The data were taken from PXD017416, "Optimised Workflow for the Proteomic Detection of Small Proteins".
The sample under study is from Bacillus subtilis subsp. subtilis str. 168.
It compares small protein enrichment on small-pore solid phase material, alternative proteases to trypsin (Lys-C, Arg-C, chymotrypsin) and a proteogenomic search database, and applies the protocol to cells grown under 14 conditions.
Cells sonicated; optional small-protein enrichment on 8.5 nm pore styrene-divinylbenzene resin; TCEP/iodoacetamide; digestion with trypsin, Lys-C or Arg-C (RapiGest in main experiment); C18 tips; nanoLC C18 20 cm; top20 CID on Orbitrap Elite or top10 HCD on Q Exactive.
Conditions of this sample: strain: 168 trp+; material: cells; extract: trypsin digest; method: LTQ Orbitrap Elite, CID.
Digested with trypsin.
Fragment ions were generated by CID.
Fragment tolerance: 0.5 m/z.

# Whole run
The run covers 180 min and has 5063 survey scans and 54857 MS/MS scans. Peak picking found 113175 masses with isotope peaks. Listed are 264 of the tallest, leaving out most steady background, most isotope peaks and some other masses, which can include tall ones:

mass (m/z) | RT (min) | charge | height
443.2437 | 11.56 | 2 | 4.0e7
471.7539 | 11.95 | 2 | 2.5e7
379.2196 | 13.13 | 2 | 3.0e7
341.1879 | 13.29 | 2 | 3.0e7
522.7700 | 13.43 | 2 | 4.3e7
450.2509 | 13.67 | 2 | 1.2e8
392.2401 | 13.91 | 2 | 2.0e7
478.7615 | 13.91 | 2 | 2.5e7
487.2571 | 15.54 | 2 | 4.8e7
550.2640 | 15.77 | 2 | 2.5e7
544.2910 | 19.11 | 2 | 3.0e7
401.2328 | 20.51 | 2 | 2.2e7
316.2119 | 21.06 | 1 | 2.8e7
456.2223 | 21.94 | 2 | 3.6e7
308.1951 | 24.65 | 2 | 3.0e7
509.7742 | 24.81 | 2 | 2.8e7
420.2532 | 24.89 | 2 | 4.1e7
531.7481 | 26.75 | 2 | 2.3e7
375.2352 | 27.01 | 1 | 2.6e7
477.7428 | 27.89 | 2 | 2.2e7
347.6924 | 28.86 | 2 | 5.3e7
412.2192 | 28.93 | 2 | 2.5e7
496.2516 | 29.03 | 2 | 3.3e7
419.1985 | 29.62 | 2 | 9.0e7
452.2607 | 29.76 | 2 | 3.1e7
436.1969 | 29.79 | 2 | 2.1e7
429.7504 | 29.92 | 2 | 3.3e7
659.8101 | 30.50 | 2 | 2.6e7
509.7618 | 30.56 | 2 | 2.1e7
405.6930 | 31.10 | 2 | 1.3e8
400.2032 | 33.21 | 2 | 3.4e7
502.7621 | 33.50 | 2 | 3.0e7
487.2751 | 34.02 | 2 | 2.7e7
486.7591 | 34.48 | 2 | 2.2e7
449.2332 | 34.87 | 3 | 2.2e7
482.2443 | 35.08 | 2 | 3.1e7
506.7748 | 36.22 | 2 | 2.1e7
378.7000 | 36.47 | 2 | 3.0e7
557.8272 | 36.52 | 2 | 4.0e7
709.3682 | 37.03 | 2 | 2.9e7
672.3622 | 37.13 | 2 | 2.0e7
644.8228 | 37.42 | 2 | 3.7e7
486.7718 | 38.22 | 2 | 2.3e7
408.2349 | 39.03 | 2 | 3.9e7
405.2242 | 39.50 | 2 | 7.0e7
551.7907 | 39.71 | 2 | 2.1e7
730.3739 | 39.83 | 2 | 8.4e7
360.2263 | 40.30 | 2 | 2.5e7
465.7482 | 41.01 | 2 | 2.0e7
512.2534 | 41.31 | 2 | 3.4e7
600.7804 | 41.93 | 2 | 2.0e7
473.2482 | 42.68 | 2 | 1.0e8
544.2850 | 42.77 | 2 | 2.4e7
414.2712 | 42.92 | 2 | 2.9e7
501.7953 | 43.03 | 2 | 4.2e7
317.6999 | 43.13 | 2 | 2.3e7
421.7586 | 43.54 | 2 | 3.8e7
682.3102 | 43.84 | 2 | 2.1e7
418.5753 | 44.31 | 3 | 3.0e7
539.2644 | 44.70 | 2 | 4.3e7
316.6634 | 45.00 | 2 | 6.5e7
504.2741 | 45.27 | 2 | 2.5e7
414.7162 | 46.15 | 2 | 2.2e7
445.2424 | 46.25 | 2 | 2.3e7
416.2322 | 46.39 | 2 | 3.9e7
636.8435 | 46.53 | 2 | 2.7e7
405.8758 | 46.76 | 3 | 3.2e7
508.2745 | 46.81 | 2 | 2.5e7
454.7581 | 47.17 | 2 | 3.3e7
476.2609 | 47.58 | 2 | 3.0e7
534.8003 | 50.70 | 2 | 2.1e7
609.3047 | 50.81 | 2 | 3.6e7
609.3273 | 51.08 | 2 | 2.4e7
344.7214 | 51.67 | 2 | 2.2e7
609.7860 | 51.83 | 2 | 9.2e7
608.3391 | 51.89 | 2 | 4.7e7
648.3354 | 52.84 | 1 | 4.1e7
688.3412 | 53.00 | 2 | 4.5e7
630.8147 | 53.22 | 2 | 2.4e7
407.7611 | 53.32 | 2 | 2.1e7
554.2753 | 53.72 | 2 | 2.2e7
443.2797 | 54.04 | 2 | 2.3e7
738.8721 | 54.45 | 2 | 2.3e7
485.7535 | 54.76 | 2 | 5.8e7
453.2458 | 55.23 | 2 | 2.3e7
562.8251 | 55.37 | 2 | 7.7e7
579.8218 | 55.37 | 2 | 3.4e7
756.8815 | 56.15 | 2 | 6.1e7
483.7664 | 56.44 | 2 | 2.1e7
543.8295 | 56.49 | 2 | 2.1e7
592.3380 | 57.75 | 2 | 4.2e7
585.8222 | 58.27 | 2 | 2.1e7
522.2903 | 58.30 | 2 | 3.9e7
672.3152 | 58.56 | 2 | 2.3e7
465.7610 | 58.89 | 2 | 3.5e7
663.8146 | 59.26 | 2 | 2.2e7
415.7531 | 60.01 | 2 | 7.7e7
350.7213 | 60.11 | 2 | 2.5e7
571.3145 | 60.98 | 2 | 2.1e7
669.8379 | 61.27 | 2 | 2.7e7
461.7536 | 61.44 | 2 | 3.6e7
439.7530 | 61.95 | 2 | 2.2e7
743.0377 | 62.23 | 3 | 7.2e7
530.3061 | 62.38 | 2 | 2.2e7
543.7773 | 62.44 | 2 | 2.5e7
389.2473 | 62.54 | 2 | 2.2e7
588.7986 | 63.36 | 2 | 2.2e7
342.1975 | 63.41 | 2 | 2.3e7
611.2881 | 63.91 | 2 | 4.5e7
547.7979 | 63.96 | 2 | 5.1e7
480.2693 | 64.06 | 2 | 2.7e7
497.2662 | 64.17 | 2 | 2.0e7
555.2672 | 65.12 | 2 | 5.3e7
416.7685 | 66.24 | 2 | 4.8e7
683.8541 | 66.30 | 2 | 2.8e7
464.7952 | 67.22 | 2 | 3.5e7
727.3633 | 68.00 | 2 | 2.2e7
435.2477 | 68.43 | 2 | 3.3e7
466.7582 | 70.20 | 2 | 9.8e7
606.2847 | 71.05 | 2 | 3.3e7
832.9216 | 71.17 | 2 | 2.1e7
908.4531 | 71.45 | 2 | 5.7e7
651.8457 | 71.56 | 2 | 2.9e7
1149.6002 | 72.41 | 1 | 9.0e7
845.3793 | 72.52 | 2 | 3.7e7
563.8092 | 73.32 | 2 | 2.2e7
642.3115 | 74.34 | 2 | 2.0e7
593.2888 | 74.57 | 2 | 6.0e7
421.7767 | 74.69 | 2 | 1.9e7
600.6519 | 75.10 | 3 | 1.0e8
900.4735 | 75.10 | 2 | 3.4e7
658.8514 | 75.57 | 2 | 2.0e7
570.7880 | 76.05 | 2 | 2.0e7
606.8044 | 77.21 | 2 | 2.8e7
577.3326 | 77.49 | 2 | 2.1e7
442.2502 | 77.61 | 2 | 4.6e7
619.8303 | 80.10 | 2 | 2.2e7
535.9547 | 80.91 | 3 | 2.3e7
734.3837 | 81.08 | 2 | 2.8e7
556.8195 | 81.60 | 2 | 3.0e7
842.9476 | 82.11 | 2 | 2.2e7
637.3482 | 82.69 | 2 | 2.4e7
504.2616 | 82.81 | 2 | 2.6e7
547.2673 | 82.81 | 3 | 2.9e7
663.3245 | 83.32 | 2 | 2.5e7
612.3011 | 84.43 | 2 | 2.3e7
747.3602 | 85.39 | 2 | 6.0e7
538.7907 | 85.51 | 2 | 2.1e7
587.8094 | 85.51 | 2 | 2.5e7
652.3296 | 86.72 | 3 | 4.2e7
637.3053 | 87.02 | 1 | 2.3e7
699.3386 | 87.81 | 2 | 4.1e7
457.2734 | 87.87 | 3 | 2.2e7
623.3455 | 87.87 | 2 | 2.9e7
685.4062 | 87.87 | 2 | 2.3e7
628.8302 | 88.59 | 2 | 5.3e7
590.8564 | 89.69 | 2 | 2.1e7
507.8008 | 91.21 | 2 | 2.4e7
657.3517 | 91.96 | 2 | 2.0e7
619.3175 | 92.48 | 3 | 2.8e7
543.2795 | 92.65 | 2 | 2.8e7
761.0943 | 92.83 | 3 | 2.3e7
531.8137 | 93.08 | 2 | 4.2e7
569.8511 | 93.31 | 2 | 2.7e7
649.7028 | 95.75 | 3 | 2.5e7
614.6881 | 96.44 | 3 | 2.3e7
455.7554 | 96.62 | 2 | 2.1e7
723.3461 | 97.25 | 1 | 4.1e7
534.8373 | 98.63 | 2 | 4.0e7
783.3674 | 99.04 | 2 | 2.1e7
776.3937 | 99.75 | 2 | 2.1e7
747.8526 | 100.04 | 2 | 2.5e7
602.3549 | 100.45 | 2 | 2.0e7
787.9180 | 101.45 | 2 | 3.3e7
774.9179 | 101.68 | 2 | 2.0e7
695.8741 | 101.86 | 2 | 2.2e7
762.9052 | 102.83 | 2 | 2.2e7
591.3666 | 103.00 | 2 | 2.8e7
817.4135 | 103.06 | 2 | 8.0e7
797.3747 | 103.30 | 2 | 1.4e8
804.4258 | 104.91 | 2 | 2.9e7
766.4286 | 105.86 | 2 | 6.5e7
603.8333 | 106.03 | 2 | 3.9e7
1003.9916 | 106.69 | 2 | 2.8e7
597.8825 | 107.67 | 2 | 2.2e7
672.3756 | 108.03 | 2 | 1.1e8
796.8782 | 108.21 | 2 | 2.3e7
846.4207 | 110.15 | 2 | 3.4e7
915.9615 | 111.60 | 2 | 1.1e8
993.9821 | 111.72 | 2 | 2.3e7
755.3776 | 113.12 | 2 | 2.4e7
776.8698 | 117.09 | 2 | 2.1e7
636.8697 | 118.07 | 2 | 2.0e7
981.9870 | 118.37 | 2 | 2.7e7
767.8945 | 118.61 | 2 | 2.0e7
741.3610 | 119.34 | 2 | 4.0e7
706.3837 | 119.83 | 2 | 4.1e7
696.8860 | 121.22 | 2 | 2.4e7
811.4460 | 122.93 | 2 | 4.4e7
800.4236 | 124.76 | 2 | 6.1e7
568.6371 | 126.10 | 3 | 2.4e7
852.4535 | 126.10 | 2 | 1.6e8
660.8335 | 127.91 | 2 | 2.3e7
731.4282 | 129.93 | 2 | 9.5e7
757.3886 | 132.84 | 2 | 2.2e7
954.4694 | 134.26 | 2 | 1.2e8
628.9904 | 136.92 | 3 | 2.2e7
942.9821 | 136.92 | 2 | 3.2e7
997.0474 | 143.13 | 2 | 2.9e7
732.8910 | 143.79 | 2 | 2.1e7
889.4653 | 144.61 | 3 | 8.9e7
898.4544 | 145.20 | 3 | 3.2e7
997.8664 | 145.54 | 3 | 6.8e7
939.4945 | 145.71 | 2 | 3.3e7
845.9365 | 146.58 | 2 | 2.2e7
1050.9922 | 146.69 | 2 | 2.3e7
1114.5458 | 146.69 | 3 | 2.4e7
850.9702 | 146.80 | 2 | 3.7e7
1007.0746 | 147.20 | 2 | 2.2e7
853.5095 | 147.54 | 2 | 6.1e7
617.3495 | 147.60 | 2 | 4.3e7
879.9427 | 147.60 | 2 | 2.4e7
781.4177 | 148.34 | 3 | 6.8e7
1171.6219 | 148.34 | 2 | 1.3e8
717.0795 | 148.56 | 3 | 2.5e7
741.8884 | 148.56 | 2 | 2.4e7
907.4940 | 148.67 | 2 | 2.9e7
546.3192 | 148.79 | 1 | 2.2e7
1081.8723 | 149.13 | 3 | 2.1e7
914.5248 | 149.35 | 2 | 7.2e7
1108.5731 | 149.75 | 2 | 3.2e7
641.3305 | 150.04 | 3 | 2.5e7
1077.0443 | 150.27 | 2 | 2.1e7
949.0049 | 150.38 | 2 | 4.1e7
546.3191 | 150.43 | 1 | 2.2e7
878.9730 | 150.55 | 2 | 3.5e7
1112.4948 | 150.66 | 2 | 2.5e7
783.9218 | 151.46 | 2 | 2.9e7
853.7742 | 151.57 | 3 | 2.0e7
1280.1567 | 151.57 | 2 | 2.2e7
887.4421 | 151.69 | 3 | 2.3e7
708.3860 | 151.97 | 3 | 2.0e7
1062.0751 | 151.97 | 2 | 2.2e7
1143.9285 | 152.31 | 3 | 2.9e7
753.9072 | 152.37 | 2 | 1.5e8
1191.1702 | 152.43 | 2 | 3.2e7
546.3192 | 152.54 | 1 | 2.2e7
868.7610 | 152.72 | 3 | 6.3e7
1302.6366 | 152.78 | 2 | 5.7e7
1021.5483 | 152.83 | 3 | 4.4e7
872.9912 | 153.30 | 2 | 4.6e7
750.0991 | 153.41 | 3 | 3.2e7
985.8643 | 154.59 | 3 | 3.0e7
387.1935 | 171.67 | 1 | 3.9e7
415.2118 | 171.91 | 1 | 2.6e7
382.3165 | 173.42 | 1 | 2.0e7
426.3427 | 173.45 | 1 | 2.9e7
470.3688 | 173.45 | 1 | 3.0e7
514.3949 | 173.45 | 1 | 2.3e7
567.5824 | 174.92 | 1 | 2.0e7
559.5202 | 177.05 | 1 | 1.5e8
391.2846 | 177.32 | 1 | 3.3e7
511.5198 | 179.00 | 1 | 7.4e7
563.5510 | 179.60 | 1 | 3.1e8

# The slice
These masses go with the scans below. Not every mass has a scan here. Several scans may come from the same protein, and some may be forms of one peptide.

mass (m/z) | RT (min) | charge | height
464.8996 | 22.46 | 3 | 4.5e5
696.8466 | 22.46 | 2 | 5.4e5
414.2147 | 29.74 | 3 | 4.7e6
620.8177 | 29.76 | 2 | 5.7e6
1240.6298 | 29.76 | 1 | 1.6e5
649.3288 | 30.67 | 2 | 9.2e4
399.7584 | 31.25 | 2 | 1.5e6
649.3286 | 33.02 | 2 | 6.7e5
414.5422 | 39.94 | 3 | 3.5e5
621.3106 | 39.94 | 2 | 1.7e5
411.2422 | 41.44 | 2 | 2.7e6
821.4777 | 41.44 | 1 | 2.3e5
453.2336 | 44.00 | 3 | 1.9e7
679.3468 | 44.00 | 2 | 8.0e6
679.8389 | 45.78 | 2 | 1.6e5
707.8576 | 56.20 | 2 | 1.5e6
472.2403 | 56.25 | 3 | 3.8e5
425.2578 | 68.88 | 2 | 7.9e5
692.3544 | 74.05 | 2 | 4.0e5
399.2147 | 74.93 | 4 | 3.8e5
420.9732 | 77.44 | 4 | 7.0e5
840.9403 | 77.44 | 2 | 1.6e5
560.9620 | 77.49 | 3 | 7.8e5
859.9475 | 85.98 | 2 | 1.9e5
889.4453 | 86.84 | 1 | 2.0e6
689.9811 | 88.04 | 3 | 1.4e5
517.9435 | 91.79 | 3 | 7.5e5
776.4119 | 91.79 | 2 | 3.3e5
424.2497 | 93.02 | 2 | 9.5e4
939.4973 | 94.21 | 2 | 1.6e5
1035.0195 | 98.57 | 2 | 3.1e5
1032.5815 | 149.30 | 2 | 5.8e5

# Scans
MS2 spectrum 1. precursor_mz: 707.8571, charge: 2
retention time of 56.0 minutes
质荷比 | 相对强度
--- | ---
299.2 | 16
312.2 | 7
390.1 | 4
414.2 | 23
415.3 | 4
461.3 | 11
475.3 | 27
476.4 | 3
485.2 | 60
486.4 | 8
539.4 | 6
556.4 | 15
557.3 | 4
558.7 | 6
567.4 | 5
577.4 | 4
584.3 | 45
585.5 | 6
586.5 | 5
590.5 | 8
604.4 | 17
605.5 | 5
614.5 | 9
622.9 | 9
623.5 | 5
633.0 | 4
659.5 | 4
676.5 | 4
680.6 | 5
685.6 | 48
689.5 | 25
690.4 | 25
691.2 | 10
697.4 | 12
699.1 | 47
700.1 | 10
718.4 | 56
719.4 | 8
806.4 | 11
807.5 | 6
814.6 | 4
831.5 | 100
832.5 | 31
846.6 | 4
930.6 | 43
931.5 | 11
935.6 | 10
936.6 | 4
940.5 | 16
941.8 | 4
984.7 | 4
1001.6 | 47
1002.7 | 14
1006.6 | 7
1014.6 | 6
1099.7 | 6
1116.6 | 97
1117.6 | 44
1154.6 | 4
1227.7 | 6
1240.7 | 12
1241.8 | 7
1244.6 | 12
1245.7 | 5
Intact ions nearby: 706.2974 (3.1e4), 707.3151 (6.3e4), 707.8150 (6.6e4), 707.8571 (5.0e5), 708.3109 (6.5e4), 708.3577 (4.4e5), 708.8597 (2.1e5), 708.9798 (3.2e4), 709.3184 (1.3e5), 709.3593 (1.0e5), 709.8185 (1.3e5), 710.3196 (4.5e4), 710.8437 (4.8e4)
Peptide candidates:
1. [+57.0215]-IQDAVLNEYHR [probable, 90%]
Fragment annotation:
312.2,y(2)
475.3,y(3)
604.4,y(4)
718.4,y(5)
831.5,y(6)
930.6,y(7)
1001.6,y(8)
1116.6,y(9)
1244.6,y(10)
622.9,y(10)++
299.2,b(2)
414.2,b(3)
485.2,b(4)
584.3,b(5)
697.4,b(6)
940.5,b(8)
1240.7,b(10)
567.4,b(5)-NH3
556.4,a(5)
699.1,precursor-H2O++
415.3,b(3) isotope
476.4,y(3) isotope
486.4,b(4) isotope
585.5,b(5) isotope
605.5,y(4) isotope
719.4,y(5) isotope
832.5,y(6) isotope
931.5,y(7) isotope
1002.7,y(8) isotope
1117.6,y(9) isotope
1241.8,b(10) isotope
1245.7,y(10) isotope

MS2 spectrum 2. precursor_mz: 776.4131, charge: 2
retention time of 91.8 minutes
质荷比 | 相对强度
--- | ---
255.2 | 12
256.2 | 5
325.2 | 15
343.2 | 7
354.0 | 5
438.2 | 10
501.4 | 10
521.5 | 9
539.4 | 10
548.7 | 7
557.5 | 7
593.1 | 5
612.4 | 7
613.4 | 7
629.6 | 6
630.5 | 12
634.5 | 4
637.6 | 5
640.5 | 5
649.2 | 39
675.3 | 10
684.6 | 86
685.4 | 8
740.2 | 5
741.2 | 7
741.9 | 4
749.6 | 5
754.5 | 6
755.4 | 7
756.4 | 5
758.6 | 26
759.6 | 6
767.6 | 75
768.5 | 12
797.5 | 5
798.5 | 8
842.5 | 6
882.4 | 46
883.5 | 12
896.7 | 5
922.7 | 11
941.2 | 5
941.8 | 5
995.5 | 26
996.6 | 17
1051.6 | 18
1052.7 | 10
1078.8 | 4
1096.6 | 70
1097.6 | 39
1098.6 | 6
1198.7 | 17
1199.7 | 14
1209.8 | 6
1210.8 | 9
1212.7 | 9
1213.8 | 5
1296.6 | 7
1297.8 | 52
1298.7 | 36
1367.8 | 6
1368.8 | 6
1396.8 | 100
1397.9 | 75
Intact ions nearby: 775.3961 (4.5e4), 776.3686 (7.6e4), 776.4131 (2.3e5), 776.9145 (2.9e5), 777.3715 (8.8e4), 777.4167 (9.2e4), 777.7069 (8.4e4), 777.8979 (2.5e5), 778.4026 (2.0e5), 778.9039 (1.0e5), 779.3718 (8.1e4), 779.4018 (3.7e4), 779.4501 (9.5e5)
Peptide candidates:
1. AIASITLDHEFVVH [confident, 99%]
Fragment annotation:
255.2,y(2)
501.4,y(4)
630.5,y(5)
882.4,y(7)
995.5,y(8)
1096.6,y(9)
1209.8,y(10)
649.2,y(11)++
1367.8,y(12)
684.6,y(12)++
741.2,y(13)++
343.2,b(4)
557.5,b(6)
922.7,b(9)
1051.6,b(10)
1198.7,b(11)
1297.8,b(12)
1396.8,b(13)
612.4,y(5)-H2O
749.6,y(6)-H2O
1078.8,y(9)-H2O
325.2,b(4)-H2O
438.2,b(5)-H2O
539.4,b(6)-H2O
883.5,y(7) isotope
996.6,y(8) isotope
1052.7,b(10) isotope
1097.6,y(9) isotope
1199.7,b(11) isotope
1298.7,b(12) isotope
1368.8,y(12) isotope
1397.9,b(13) isotope

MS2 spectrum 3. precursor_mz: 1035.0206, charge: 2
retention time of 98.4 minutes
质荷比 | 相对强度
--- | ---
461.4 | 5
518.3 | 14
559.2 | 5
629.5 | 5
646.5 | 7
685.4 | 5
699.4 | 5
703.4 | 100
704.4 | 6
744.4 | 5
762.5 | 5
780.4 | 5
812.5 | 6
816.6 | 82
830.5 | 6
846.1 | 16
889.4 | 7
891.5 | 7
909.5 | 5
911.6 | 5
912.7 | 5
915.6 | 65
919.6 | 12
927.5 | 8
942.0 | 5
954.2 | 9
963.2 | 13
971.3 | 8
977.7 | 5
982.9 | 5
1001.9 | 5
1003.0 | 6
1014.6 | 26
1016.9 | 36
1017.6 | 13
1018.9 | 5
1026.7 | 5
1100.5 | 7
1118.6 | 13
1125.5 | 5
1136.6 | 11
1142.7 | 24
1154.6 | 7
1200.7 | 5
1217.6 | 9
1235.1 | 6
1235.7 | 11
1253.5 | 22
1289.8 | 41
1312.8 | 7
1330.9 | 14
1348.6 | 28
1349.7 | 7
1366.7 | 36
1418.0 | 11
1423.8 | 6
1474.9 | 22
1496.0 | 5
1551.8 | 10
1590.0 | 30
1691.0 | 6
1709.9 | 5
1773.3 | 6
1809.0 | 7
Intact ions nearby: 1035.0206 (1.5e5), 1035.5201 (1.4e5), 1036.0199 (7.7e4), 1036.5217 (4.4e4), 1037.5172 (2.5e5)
Peptide candidates:
1. GSFSTN[+0.9840]GQFQVVIGQGTVNK [confident, 98%]
Fragment annotation:
461.4,y(4)
518.3,y(5)
646.5,y(6)
703.4,y(7)
816.6,y(8)
915.6,y(9)
1014.6,y(10)
1142.7,y(11)
1289.8,y(12)
1418.0,y(13)
1474.9,y(14)
1590.0,y(15)
1691.0,y(16)
846.1,y(16)++
889.4,y(17)++
963.2,y(18)++
780.4,b(8)
927.5,b(9)
1154.6,b(11)
1253.5,b(12)
1366.7,b(13)
1423.8,b(14)
1551.8,b(15)
1709.9,b(17)
1809.0,b(18)
629.5,y(6)-NH3
685.4,y(7)-H2O
954.2,y(18)-H2O++
762.5,b(8)-H2O
909.5,b(9)-H2O
1136.6,b(11)-H2O
1235.7,b(12)-H2O
1348.6,b(13)-H2O
704.4,y(7) isotope

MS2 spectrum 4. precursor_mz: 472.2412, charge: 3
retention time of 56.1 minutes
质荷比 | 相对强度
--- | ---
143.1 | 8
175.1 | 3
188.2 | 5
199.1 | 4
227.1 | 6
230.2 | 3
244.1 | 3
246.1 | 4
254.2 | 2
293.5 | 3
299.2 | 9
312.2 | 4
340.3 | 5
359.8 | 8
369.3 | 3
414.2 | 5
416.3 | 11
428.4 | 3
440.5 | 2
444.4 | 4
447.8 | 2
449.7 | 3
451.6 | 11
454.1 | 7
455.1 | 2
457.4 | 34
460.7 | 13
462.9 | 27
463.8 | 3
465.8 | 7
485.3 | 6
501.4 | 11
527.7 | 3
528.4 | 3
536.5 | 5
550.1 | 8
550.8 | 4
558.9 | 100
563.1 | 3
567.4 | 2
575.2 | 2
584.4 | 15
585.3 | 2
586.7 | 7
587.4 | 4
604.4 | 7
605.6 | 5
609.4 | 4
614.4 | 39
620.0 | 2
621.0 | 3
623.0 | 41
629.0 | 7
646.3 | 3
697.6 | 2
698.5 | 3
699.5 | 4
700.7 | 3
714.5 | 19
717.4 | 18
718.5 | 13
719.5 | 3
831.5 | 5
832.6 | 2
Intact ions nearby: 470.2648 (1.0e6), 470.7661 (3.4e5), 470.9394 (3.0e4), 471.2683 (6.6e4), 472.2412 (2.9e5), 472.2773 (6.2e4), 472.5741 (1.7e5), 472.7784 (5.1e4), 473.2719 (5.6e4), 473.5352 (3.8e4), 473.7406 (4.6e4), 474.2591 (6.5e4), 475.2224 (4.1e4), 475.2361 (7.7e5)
Same neutral mass as scan 1, in a different charge state and at about the same time. Recurring here: scan 1's b(3), b(4), b(5), b(6), y(2), y(4), y(6) and y(10)++.
Peptide candidates:
1. [+57.0215]-IQDAVLNEYHR [probable, 90%]
Fragment annotation:
175.1,y(1)
312.2,y(2)
604.4,y(4)
359.8,y(5)++
831.5,y(6)
416.3,y(6)++
465.8,y(7)++
501.4,y(8)++
558.9,y(9)++
623.0,y(10)++
299.2,b(2)
414.2,b(3)
485.3,b(4)
584.4,b(5)
697.6,b(6)
585.3,b(5) isotope
832.6,y(6) isotope

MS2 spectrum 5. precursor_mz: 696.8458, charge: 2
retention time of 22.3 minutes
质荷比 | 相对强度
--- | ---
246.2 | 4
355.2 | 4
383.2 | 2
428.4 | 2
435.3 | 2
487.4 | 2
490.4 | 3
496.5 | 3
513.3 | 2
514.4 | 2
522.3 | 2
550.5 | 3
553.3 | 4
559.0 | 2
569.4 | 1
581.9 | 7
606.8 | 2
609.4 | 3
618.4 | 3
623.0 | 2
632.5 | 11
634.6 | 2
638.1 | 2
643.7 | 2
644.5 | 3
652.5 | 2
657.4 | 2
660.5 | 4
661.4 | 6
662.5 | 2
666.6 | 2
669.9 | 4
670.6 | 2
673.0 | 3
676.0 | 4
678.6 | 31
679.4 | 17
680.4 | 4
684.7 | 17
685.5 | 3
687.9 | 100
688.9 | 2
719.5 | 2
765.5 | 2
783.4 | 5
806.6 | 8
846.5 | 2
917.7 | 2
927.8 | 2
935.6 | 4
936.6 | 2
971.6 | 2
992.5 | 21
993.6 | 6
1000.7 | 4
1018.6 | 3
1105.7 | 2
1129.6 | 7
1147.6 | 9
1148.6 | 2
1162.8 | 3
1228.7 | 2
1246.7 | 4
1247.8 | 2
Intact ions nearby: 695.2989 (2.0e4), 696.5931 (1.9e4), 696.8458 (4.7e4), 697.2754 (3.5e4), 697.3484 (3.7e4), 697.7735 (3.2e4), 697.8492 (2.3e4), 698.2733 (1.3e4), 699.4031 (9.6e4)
Peptide candidates:
1. ETGIGESTKDEVK [confident, 99%]
Fragment annotation:
246.2,y(2)
490.4,y(4)
618.4,y(5)
719.5,y(6)
806.6,y(7)
935.6,y(8)
992.5,y(9)
553.3,y(10)++
1162.8,y(11)
581.9,y(11)++
632.5,y(12)++
1018.6,b(10)
1147.6,b(11)
569.4,b(6)-H2O
1000.7,b(10)-H2O
1129.6,b(11)-H2O
1228.7,b(12)-H2O
687.9,precursor-H2O++
936.6,y(8) isotope
993.6,y(9) isotope
1148.6,b(11) isotope

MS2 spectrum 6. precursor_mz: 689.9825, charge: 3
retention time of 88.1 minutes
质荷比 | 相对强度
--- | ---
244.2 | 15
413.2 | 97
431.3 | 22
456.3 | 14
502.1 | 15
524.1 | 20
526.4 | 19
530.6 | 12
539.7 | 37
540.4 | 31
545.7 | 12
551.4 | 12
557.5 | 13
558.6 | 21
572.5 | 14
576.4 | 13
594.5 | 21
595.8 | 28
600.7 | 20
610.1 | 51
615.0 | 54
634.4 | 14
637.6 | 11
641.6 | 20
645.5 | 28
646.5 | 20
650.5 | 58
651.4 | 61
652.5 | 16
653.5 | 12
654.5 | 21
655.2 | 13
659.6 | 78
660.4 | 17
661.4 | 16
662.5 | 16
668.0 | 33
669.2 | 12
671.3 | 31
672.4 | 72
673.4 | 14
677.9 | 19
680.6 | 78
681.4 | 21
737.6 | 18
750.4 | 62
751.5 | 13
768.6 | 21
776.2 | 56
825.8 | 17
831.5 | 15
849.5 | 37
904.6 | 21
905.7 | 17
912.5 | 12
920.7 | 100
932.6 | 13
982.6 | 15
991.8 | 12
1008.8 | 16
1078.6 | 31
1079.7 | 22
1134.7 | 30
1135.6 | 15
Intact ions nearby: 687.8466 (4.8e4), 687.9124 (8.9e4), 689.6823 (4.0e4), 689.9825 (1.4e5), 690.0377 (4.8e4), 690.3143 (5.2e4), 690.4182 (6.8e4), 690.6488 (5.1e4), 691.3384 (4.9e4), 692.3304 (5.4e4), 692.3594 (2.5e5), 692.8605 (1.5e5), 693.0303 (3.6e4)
Peptide candidates:
1. MQSMYQPSHETDNIKMK [unlikely, 30%]
Fragment annotation:
849.5,y(7)
558.6,y(9)++
650.5,y(11)++
545.7,b(9)++
610.1,b(10)++
831.5,y(7)-H2O

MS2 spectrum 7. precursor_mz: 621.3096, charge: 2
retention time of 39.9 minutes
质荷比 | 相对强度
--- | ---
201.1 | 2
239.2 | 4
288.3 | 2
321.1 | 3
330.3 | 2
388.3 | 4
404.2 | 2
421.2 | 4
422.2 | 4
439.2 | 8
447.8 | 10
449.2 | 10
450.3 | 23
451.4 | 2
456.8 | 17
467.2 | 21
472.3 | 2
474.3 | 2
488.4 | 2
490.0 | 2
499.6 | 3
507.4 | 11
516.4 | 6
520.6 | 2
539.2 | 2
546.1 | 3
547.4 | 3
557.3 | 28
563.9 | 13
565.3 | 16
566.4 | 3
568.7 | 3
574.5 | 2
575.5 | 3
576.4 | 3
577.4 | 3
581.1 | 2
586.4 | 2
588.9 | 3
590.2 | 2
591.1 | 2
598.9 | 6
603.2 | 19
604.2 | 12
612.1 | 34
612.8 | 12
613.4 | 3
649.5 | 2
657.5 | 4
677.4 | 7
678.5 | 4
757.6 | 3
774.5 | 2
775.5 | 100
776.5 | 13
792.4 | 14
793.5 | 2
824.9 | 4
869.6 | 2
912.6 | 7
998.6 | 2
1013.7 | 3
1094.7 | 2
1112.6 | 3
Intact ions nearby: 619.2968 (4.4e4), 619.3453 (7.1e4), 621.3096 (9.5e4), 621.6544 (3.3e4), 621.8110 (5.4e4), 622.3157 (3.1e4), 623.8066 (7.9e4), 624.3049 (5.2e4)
Peptide candidates:
1. DITHPIN[+0.9840]SSTR [confident, 98%]
Fragment annotation:
450.3,y(4)
565.3,y(5)
775.5,y(7)
912.6,y(8)
456.8,y(8)++
1013.7,y(9)
507.4,y(9)++
563.9,y(10)++
467.2,b(4)
677.4,b(6)
792.4,b(7)
447.8,y(8)-H2O++
449.2,b(4)-H2O
774.5,b(7)-H2O
439.2,a(4)
612.1,precursor-H2O++
451.4,y(4) isotope
566.4,y(5) isotope
776.5,y(7) isotope
793.5,b(7) isotope

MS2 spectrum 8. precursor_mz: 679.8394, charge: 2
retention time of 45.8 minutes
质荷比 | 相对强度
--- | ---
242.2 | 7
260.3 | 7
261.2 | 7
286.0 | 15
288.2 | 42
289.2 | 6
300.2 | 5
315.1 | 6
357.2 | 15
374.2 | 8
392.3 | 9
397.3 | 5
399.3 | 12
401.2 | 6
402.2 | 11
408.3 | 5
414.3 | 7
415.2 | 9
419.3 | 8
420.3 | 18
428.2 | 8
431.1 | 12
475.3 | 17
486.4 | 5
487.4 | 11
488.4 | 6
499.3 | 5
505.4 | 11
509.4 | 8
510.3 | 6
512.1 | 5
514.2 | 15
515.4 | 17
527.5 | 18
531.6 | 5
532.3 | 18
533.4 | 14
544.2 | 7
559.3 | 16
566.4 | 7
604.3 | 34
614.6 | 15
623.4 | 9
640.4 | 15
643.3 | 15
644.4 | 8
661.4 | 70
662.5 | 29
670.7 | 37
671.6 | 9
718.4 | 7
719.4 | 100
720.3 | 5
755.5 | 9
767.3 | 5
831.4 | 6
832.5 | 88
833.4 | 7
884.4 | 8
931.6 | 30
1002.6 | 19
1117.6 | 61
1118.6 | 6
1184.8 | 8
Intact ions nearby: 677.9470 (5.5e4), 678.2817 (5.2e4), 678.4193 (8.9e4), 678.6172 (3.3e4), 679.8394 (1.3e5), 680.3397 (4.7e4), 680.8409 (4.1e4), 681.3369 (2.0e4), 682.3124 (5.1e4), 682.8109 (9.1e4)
Compared with scan 1, the neutral mass is about 56.04 Da lighter. Shared peaks include that scan's y(3) and y(4). Shifted by that mass: scan 1's b(8) to 884.4.
Peptide candidates:
1. IQDAVLN[+0.9840]EYHR [confident, 99%]
Fragment annotation:
475.3,y(3)
604.3,y(4)
719.4,y(5)
832.5,y(6)
931.6,y(7)
1002.6,y(8)
1117.6,y(9)
559.3,y(9)++
242.2,b(2)
357.2,b(3)
428.2,b(4)
527.5,b(5)
640.4,b(6)
755.5,b(7)
884.4,b(8)
509.4,b(5)-H2O
499.3,a(5)
623.4,b(6)-NH3 or y(10)++
670.7,precursor-H2O++
720.3,y(5) isotope
833.4,y(6) isotope
1118.6,y(9) isotope

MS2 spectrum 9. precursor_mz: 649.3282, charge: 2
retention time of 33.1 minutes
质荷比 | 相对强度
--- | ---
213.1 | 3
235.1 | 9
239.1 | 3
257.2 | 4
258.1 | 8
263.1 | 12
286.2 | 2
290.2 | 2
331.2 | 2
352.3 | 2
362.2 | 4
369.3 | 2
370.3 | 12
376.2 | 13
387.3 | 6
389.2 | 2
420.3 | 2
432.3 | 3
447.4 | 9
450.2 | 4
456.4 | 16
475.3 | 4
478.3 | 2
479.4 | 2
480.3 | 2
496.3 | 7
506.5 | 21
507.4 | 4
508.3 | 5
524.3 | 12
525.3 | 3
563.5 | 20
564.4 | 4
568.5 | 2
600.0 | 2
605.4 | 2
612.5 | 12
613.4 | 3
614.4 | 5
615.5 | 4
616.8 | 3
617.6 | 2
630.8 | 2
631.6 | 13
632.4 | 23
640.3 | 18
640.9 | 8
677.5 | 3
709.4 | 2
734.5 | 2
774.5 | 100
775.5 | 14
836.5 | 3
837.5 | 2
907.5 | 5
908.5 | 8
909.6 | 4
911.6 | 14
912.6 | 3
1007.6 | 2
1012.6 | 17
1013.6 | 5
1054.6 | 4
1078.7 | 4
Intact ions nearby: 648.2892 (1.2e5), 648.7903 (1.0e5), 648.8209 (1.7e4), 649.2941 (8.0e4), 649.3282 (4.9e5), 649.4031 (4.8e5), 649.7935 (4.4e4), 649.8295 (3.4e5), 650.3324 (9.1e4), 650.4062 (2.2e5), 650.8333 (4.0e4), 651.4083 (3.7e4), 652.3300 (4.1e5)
Peptide candidates:
1. [+57.0215]-DITHPINSSTR [probable, 85%]
2. D[+57.0215]ITHPINSSTR [unlikely, 5%]
Too few site-determining ions to place the modification firmly.
Fragment annotation, taking the likeliest candidate:
677.5,y(6)
774.5,y(7)
911.6,y(8)
456.4,y(8)++
1012.6,y(9)
563.5,y(10)++
286.2,b(2)
387.3,b(3)
524.3,b(4)
734.5,b(6)
432.3,y(4)-H2O
447.4,y(8)-H2O++
370.3,b(3)-NH3
258.1,a(2)
496.3,a(4)
640.3,precursor-H2O++
525.3,b(4) isotope
775.5,y(7) isotope
912.6,y(8) isotope
1013.6,y(9) isotope

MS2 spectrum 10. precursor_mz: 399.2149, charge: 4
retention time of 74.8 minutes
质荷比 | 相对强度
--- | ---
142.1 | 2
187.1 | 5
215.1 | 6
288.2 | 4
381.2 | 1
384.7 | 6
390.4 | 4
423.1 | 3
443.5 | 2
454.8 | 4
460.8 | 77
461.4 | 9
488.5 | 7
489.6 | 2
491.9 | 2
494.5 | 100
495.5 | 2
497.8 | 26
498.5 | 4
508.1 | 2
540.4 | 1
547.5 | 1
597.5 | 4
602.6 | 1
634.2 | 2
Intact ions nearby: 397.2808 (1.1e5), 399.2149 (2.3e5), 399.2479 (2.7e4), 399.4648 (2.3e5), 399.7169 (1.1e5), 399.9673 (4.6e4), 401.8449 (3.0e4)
Peptide candidates:
1. ITLDHEFVVHDIR [confident, 99%]
Fragment annotation:
288.2,y(2)
384.7,y(9)+++
634.2,y(10)++
423.1,y(10)+++
460.8,y(11)+++
494.5,y(12)+++
215.1,b(2)
187.1,a(2)

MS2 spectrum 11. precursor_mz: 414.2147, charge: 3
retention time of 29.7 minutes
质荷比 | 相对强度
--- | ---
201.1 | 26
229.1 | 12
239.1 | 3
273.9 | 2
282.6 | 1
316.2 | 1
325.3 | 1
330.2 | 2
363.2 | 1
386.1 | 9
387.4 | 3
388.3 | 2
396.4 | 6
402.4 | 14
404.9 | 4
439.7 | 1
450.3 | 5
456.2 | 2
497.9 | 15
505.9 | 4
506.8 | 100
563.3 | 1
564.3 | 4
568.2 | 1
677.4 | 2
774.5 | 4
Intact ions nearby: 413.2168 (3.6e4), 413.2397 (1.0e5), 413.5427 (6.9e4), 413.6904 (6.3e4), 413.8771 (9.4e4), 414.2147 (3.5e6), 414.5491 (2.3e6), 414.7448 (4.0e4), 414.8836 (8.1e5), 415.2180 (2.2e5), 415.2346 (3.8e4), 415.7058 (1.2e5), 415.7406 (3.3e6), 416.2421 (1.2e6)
Compared with scan 9, this peptide measures about 57.02 Da lighter. Recurring here: scan 9's y(7) and y(8)++. Moved by the same mass: that scan's b(2) to 229.1.
Peptide candidates:
1. DITHPINSSTR [confident, 99%]
Fragment annotation:
450.3,y(4)
774.5,y(7)
456.2,y(8)++
506.8,y(9)++
229.1,b(2)
396.4,b(7)++
497.9,y(9)-H2O++
387.4,b(7)-H2O++
201.1,a(2)

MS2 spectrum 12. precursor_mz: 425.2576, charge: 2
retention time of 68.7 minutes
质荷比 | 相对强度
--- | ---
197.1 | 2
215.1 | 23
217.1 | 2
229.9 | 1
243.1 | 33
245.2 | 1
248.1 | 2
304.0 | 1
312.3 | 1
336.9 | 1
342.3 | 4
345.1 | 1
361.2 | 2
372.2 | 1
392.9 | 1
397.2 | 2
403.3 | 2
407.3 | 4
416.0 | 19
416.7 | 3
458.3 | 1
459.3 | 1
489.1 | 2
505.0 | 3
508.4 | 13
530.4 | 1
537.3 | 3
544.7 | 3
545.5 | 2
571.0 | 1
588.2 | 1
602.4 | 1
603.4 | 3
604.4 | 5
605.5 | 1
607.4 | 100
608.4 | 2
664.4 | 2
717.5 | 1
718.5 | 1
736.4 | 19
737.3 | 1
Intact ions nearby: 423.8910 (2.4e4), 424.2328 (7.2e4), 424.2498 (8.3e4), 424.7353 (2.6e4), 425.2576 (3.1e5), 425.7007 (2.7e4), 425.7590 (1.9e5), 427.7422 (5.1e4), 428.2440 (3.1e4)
Peptide candidates:
1. IEVFLTK [confident, 99%]
Fragment annotation:
508.4,y(4)
607.4,y(5)
736.4,y(6)
243.1,b(2)
342.3,b(3)
215.1,a(2)
416.0,precursor-H2O++
608.4,y(5) isotope
737.3,y(6) isotope

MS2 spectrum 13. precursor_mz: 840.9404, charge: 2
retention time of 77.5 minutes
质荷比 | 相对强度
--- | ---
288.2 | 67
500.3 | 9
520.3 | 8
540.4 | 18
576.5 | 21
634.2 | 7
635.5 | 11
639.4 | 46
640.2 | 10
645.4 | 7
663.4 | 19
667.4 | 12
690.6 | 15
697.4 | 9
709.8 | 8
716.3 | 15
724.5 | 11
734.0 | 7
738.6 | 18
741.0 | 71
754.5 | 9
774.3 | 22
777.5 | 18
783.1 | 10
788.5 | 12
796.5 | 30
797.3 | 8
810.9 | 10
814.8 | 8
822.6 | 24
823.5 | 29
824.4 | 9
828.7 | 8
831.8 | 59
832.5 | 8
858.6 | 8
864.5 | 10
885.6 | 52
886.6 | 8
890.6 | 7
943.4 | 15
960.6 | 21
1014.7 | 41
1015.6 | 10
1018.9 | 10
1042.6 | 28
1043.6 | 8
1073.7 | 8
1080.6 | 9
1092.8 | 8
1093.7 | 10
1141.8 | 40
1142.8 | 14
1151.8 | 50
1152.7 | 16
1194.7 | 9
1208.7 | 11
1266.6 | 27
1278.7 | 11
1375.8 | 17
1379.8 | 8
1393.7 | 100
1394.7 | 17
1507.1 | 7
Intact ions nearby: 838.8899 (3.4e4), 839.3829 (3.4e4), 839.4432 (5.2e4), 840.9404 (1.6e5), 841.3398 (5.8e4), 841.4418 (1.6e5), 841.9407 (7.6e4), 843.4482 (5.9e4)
Peptide candidates:
1. SITLDHEFVVHDIR [confident, 99%]
Fragment annotation:
288.2,y(2)
540.4,y(4)
639.4,y(5)
738.6,y(6)
885.6,y(7)
1014.7,y(8)
1151.8,y(9)
576.5,y(9)++
1266.6,y(10)
634.2,y(10)++
1379.8,y(11)
690.6,y(11)++
741.0,y(12)++
667.4,b(6)
796.5,b(7)
943.4,b(8)
1042.6,b(9)
1141.8,b(10)
1278.7,b(11)
1393.7,b(12)
697.4,b(12)++
788.5,y(13)-H2O++
1375.8,b(12)-H2O
831.8,precursor-H2O++
797.3,b(7) isotope
886.6,y(7) isotope
1015.6,y(8) isotope
1043.6,b(9) isotope
1142.8,b(10) isotope
1152.7,y(9) isotope
1394.7,b(12) isotope

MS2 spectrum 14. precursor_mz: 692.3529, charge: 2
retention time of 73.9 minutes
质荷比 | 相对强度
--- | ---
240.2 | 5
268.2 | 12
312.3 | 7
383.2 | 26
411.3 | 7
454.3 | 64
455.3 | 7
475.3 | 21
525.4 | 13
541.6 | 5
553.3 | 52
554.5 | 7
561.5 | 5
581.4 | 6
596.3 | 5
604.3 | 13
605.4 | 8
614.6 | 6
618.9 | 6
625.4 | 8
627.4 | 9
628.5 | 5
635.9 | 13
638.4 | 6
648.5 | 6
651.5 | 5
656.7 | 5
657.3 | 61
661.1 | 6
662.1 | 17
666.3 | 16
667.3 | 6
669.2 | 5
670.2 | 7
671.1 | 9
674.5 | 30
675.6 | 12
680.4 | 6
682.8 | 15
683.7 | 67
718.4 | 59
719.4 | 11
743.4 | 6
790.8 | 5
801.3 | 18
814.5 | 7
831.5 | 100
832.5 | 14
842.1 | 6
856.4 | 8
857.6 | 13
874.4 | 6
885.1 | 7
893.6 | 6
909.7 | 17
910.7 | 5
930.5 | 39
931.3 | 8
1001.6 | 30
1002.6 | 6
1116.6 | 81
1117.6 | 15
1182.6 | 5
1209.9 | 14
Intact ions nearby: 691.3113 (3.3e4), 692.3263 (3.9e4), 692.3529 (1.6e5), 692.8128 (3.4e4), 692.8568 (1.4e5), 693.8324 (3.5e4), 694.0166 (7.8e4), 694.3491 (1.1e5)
Compared with scan 1, this peptide measures about 31.01 Da lighter. The peaks in common include scan 1's y(2), y(3), y(4), y(5), y(6), y(7), y(8) and y(9). Shifted by that mass: scan 1's b(2) to 268.2, b(3) to 383.2, b(4) to 454.3, b(5) to 553.3, b(6) to 666.3.
Peptide candidates:
1. [+26.0157]-IQDAVLNEYHR [likely, 80%]
Fragment annotation:
312.3,y(2)
475.3,y(3)
604.3,y(4)
718.4,y(5)
831.5,y(6)
930.5,y(7)
1001.6,y(8)
1116.6,y(9)
268.2,b(2)
383.2,b(3)
454.3,b(4)
553.3,b(5)
666.3,b(6)
909.7,b(8)
814.5,y(6)-NH3
648.5,b(6)-H2O
240.2,a(2)
638.4,a(6)
683.7,precursor-H2O++
455.3,b(4) isotope
554.5,b(5) isotope
667.3,b(6) isotope
719.4,y(5) isotope
832.5,y(6) isotope
910.7,b(8) isotope
931.3,y(7) isotope
1002.6,y(8) isotope
1117.6,y(9) isotope

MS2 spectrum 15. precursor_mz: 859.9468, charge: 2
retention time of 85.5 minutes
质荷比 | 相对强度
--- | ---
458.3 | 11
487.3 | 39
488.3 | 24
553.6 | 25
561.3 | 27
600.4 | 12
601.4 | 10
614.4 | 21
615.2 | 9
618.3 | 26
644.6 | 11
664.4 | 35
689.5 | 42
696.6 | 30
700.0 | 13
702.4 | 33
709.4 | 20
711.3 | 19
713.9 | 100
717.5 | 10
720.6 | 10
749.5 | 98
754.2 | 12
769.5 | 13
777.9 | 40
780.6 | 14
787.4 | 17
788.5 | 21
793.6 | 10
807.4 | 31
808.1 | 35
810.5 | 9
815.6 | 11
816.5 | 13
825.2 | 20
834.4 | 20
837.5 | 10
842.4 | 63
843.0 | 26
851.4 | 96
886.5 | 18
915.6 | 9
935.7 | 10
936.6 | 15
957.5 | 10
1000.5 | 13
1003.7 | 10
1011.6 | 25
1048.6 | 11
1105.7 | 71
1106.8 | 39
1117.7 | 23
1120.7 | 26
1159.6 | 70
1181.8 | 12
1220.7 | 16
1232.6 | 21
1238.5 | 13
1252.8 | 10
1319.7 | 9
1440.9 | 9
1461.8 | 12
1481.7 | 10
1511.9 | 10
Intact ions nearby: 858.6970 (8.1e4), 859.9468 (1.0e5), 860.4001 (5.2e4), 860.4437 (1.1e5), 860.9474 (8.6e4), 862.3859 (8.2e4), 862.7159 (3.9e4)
Peptide candidates:
1. VIDGNN[+0.9840]GLFVAMPSKR [confident, 98%]
Fragment annotation:
487.3,y(4)
618.3,y(5)
689.5,y(6)
788.5,y(7)
935.7,y(8)
1048.6,y(9)
1105.7,y(10)
553.6,y(10)++
1220.7,y(11)
696.6,y(13)++
754.2,y(14)++
810.5,y(15)++
614.4,b(6)
1232.6,b(12)
600.4,y(5)-H2O
851.4,precursor-H2O++
1106.8,y(10) isotope

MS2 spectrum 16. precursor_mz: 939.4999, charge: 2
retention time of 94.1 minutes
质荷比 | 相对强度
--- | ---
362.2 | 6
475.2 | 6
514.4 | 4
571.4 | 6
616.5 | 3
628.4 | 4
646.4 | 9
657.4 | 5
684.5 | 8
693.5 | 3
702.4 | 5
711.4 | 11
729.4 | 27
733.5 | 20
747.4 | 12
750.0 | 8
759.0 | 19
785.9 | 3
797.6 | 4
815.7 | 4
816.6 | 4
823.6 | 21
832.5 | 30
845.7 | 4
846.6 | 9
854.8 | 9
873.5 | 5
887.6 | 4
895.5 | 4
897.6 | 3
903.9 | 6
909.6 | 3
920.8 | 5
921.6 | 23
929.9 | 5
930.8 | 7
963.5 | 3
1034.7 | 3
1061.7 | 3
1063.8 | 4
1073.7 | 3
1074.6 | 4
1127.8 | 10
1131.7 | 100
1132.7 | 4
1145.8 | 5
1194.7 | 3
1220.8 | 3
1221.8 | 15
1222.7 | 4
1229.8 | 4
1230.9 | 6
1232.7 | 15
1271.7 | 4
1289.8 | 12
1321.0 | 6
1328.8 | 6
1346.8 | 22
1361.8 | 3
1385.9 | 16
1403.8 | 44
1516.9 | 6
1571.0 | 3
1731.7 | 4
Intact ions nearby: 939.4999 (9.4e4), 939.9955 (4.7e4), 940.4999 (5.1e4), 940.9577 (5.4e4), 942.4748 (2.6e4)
Peptide candidates:
1. TIFIGGGTPTSLSEEQLK [confident, 99%]
Fragment annotation:
733.5,y(6)
846.6,y(7)
1034.7,y(9)
1131.7,y(10)
1289.8,y(12)
1346.8,y(13)
1403.8,y(14)
702.4,y(14)++
1516.9,y(15)
759.0,y(15)++
832.5,y(16)++
362.2,b(3)
475.2,b(4)
747.4,b(8)
1145.8,b(12)
1361.8,b(14)
1271.7,y(12)-H2O
1328.8,y(13)-H2O
750.0,y(15)-H2O++
823.6,y(16)-H2O++
514.4,b(5)-H2O
571.4,b(6)-H2O
729.4,b(8)-H2O
1127.8,b(12)-H2O
646.4,y(5) or b(7)
1232.7,y(11) or b(13)
1132.7,y(10) isotope

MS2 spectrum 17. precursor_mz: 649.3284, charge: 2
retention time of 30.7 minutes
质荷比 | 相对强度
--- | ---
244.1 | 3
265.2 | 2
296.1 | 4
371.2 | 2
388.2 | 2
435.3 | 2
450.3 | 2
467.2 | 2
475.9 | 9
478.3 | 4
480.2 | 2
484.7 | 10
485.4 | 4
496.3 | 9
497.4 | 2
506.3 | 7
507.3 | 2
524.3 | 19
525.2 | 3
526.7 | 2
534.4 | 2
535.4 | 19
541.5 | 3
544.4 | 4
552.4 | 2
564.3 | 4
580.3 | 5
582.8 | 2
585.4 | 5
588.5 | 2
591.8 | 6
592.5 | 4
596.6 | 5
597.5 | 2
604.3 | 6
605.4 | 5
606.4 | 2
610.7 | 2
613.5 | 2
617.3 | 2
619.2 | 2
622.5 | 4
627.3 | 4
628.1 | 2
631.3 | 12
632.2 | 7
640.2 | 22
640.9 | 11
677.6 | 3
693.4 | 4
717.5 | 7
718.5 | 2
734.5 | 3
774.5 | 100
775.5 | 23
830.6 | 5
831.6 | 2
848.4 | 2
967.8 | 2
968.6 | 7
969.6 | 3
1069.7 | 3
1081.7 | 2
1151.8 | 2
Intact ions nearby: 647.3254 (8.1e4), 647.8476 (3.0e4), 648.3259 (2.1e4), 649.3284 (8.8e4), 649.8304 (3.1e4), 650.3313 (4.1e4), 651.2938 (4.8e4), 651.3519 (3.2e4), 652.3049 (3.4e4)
Same precursor as scan 9, but 2 min earlier. A modification may sit on another residue here, which would move the fragments between the two sites. Recurring here: scan 9's b(4), b(6), y(6) and y(7).
Peptide candidates:
1. DITH[+57.0215]PINSSTR [probable, 90%]
Fragment annotation:
450.3,y(4)
564.3,y(5)
677.6,y(6)
774.5,y(7)
968.6,y(8)
484.7,y(8)++
1069.7,y(9)
535.4,y(9)++
591.8,y(10)++
524.3,b(4)
734.5,b(6)
848.4,b(7)
475.9,y(8)-H2O++
506.3,b(4)-H2O
496.3,a(4)
640.2,precursor-H2O++
507.3,b(4)-H2O isotope
525.2,b(4) isotope
775.5,y(7) isotope
969.6,y(8) isotope

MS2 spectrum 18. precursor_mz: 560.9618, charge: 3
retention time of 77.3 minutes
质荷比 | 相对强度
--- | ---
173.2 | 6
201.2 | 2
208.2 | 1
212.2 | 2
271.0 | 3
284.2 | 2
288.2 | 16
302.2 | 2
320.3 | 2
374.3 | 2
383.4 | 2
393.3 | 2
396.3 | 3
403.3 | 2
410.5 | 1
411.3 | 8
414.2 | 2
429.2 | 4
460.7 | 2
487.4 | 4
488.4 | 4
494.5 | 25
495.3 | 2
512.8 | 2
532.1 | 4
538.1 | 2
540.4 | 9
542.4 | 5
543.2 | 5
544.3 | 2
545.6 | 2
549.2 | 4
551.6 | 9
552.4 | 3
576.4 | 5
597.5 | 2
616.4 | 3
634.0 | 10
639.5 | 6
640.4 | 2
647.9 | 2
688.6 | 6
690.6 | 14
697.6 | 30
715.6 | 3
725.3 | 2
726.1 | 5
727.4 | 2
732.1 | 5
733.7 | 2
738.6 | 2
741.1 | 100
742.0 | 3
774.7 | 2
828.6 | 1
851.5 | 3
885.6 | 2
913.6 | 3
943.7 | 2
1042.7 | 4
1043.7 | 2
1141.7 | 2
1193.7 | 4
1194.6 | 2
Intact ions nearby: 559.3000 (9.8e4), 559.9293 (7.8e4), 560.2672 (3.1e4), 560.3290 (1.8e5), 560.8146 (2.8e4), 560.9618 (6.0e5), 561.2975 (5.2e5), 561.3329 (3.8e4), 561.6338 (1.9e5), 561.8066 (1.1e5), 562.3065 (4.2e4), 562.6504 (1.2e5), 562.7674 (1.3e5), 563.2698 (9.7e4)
The same neutral mass as scan 13, at another charge and at about the same time. Recurring here: that scan's b(12)++, y(2), y(4), y(5), y(9)++, y(10)++, y(11)++ and y(12)++.
Peptide candidates:
1. SITLDHEFVVHDIR [confident, 99%]
Fragment annotation:
288.2,y(2)
540.4,y(4)
271.0,y(4)++
639.5,y(5)
576.4,y(9)++
634.0,y(10)++
690.6,y(11)++
741.1,y(12)++
494.5,y(12)+++
201.2,b(2)
1042.7,b(9)
1141.7,b(10)
697.6,b(12)++
732.1,y(12)-H2O++
284.2,b(3)-H2O
688.6,b(12)-H2O++
173.2,a(2)
640.4,y(5) isotope
1043.7,b(9) isotope

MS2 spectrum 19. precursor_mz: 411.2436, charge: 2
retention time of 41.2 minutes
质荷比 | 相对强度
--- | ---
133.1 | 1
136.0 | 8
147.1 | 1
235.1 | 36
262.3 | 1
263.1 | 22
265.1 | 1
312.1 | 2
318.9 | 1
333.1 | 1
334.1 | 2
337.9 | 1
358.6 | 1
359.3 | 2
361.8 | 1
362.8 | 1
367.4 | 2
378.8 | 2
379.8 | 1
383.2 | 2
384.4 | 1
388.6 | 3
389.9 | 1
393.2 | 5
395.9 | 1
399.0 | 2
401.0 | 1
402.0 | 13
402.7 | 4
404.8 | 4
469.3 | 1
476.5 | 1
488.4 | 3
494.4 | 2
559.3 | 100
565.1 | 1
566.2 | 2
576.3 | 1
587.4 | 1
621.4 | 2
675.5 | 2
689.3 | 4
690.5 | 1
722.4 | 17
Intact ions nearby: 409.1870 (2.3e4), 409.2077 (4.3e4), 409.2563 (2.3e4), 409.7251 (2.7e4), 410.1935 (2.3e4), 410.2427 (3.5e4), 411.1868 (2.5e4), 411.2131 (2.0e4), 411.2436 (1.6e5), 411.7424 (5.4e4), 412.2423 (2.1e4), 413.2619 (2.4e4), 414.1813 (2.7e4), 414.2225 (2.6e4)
Peptide candidates:
1. VYAELVK [confident, 99%]
Fragment annotation:
488.4,y(4)
559.3,y(5)
722.4,y(6)
263.1,b(2)
675.5,b(6)
235.1,a(2)
402.0,precursor-H2O++
136.0,Y immonium

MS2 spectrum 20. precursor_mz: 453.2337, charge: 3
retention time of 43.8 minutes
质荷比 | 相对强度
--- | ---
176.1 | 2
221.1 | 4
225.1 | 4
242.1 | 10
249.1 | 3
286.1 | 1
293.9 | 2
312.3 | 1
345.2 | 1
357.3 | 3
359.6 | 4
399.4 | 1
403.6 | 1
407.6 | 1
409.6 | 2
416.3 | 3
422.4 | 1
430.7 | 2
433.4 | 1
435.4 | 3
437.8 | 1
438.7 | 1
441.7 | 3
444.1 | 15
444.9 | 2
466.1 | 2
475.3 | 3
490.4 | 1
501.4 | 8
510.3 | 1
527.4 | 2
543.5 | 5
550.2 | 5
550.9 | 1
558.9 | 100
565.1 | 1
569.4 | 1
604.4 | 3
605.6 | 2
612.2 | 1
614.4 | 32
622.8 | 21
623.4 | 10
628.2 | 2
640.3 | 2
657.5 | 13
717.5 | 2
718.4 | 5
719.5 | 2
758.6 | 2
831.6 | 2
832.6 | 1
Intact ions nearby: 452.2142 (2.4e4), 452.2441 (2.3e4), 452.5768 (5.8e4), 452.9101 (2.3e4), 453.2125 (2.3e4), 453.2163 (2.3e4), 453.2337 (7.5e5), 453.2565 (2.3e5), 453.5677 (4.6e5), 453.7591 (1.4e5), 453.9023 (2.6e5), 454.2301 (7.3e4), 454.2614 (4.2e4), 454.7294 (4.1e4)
Against scan 1, the neutral mass is about 57.02 Da lighter. Recurring here: that scan's y(3), y(4), y(5) and y(10)++. Moved by the same mass: scan 1's b(2) to 242.1, b(3) to 357.3.
Peptide candidates:
1. IQDAVLNEYHR [confident, 99%]
Fragment annotation:
475.3,y(3)
604.4,y(4)
718.4,y(5)
359.6,y(5)++
416.3,y(6)++
466.1,y(7)++
501.4,y(8)++
558.9,y(9)++
622.8,y(10)++
242.1,b(2)
357.3,b(3)
225.1,b(2)-NH3
719.5,y(5) isotope

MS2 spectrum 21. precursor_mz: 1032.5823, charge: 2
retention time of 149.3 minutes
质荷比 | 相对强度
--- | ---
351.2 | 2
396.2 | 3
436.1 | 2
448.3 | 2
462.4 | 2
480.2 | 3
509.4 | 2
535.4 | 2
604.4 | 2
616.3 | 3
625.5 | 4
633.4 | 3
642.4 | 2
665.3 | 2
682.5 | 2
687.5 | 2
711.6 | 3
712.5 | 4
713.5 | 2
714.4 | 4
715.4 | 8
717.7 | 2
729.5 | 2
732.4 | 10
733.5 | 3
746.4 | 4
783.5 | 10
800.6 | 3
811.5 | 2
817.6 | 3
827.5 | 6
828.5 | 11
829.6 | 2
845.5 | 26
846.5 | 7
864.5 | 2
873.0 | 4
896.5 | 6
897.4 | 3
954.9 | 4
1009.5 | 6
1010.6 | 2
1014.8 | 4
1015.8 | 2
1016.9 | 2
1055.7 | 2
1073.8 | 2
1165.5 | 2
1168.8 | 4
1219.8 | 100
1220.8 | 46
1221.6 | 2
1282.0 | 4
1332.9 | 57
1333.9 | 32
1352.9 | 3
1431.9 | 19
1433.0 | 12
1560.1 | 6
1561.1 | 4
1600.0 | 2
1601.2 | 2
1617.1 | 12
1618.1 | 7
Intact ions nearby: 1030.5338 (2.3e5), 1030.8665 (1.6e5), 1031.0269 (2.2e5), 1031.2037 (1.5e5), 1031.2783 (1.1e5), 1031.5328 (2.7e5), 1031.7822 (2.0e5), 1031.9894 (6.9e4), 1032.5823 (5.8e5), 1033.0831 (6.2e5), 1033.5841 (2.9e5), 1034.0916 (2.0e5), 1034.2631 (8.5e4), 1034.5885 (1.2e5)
Peptide candidates:
1. VGYQGQVLPILLASYMLAK [confident, 99%]
Fragment annotation:
462.4,y(4)
625.5,y(5)
712.5,y(6)
783.5,y(7)
896.5,y(8)
1009.5,y(9)
1219.8,y(11)
1332.9,y(12)
1431.9,y(13)
1560.1,y(14)
1617.1,y(15)
873.0,y(16)++
954.9,y(17)++
448.3,b(4)
633.4,b(6)
732.4,b(7)
845.5,b(8)
1055.7,b(10)
1168.8,b(11)
1282.0,b(12)
1352.9,b(13)
1600.0,y(15)-NH3
616.3,b(6)-NH3
714.4,b(7)-H2O
715.4,b(7)-NH3
827.5,b(8)-H2O
828.5,b(8)-NH3
817.6,a(8)
713.5,y(6) isotope
733.5,b(7) isotope
829.6,b(8)-NH3 isotope
846.5,b(8) isotope
897.4,y(8) isotope
1010.6,y(9) isotope
1220.8,y(11) isotope
1333.9,y(12) isotope
1433.0,y(13) isotope
1561.1,y(14) isotope
1601.2,y(15)-NH3 isotope
1618.1,y(15) isotope

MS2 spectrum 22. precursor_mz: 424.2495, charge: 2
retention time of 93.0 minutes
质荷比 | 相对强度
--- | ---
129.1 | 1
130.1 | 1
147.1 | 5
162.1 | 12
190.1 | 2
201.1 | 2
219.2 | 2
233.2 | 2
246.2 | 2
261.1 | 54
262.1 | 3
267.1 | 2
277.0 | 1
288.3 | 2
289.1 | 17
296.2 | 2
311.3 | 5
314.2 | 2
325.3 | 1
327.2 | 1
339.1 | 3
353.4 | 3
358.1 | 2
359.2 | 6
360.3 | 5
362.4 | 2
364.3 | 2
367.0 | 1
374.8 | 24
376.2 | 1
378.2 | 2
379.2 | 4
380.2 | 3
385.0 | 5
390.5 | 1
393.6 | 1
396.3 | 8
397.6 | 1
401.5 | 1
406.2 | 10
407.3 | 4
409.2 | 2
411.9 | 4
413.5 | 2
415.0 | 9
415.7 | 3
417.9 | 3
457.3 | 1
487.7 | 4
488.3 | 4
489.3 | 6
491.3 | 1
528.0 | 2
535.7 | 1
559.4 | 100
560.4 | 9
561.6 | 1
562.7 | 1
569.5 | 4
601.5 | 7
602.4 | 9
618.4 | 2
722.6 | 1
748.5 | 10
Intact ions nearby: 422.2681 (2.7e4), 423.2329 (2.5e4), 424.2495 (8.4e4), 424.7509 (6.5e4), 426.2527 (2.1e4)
Relative to scan 19, the neutral mass is about 26.01 Da heavier. Shared peaks include scan 19's y(4) and y(5). Shifted by that mass: that scan's b(2) to 289.1.
Peptide candidates:
1. [+26.0157]-VYAELVK [possible, 55%]
Fragment annotation:
147.1,y(1)
359.2,y(3)
488.3,y(4)
559.4,y(5)
289.1,b(2)
489.3,b(4)
602.4,b(5)
261.1,a(2)
415.0,precursor-H2O++
560.4,y(5) isotope

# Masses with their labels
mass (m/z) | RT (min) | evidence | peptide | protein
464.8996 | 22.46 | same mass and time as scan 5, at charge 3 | ETGIGESTKDEVK | treP
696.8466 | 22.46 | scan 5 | ETGIGESTKDEVK | treP
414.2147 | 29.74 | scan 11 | DITHPINSSTR | spoVG
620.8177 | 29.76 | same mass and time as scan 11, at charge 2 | DITHPINSSTR | spoVG
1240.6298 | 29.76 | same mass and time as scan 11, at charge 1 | DITHPINSSTR | spoVG
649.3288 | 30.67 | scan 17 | DITH[+57.0215]PINSSTR | spoVG
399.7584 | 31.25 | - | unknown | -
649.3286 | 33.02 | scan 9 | [+57.0215]-DITHPINSSTR (site uncertain) | spoVG
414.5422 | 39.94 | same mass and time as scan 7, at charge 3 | DITHPIN[+0.9840]SSTR | spoVG
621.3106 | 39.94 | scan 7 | DITHPIN[+0.9840]SSTR | spoVG
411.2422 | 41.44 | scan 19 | VYAELVK | treP
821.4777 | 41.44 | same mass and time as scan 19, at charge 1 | VYAELVK | treP
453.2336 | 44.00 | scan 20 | IQDAVLNEYHR | spoVG
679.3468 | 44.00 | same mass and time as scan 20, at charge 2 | IQDAVLNEYHR | spoVG
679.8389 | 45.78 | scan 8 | IQDAVLN[+0.9840]EYHR | spoVG
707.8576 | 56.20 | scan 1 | [+57.0215]-IQDAVLNEYHR | spoVG
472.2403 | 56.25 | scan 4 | [+57.0215]-IQDAVLNEYHR | spoVG
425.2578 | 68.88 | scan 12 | IEVFLTK | treP
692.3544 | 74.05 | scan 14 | [+26.0157]-IQDAVLNEYHR (uncertain) | spoVG, if the peptide is right
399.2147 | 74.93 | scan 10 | ITLDHEFVVHDIR | spoVG
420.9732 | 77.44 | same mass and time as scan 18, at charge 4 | SITLDHEFVVHDIR | spoVG
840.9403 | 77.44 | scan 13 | SITLDHEFVVHDIR | spoVG
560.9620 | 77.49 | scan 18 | SITLDHEFVVHDIR | spoVG
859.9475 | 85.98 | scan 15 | VIDGNN[+0.9840]GLFVAMPSKR | spoVG
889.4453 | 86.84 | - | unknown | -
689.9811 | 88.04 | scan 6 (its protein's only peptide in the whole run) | MQSMYQPSHETDNIKMK (only a guess) | [acyl-carrier-protein] S-malonyltransferase (A0AAP1E3P0), if the peptide is right (rests on one peptide)
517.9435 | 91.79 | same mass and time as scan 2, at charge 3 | AIASITLDHEFVVH | spoVG
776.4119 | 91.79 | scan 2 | AIASITLDHEFVVH | spoVG
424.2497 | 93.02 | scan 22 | [+26.0157]-VYAELVK (uncertain) | treP, if the peptide is right
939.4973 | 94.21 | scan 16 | TIFIGGGTPTSLSEEQLK | hemW
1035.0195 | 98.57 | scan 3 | GSFSTN[+0.9840]GQFQVVIGQGTVNK | treP
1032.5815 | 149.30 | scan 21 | VGYQGQVLPILLASYMLAK | treP

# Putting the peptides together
- Scans 1, 2, 4, 7, 8, 9, 10, 11, 13, 15, 17, 18 and 20: 6 peptides of Putative septation protein SpoVG (spoVG, P28015). These scans cover residues 19-51, 59-69 and 72-82 of its 97 residues. Scan 14 may belong here too.
- Scans 3, 5, 12, 19 and 21: 5 peptides of PTS system trehalose-specific EIIBC component (treP, P39794). These scans cover residues 54-93 and 230-255 of its 470 residues. Scan 22 may belong here too.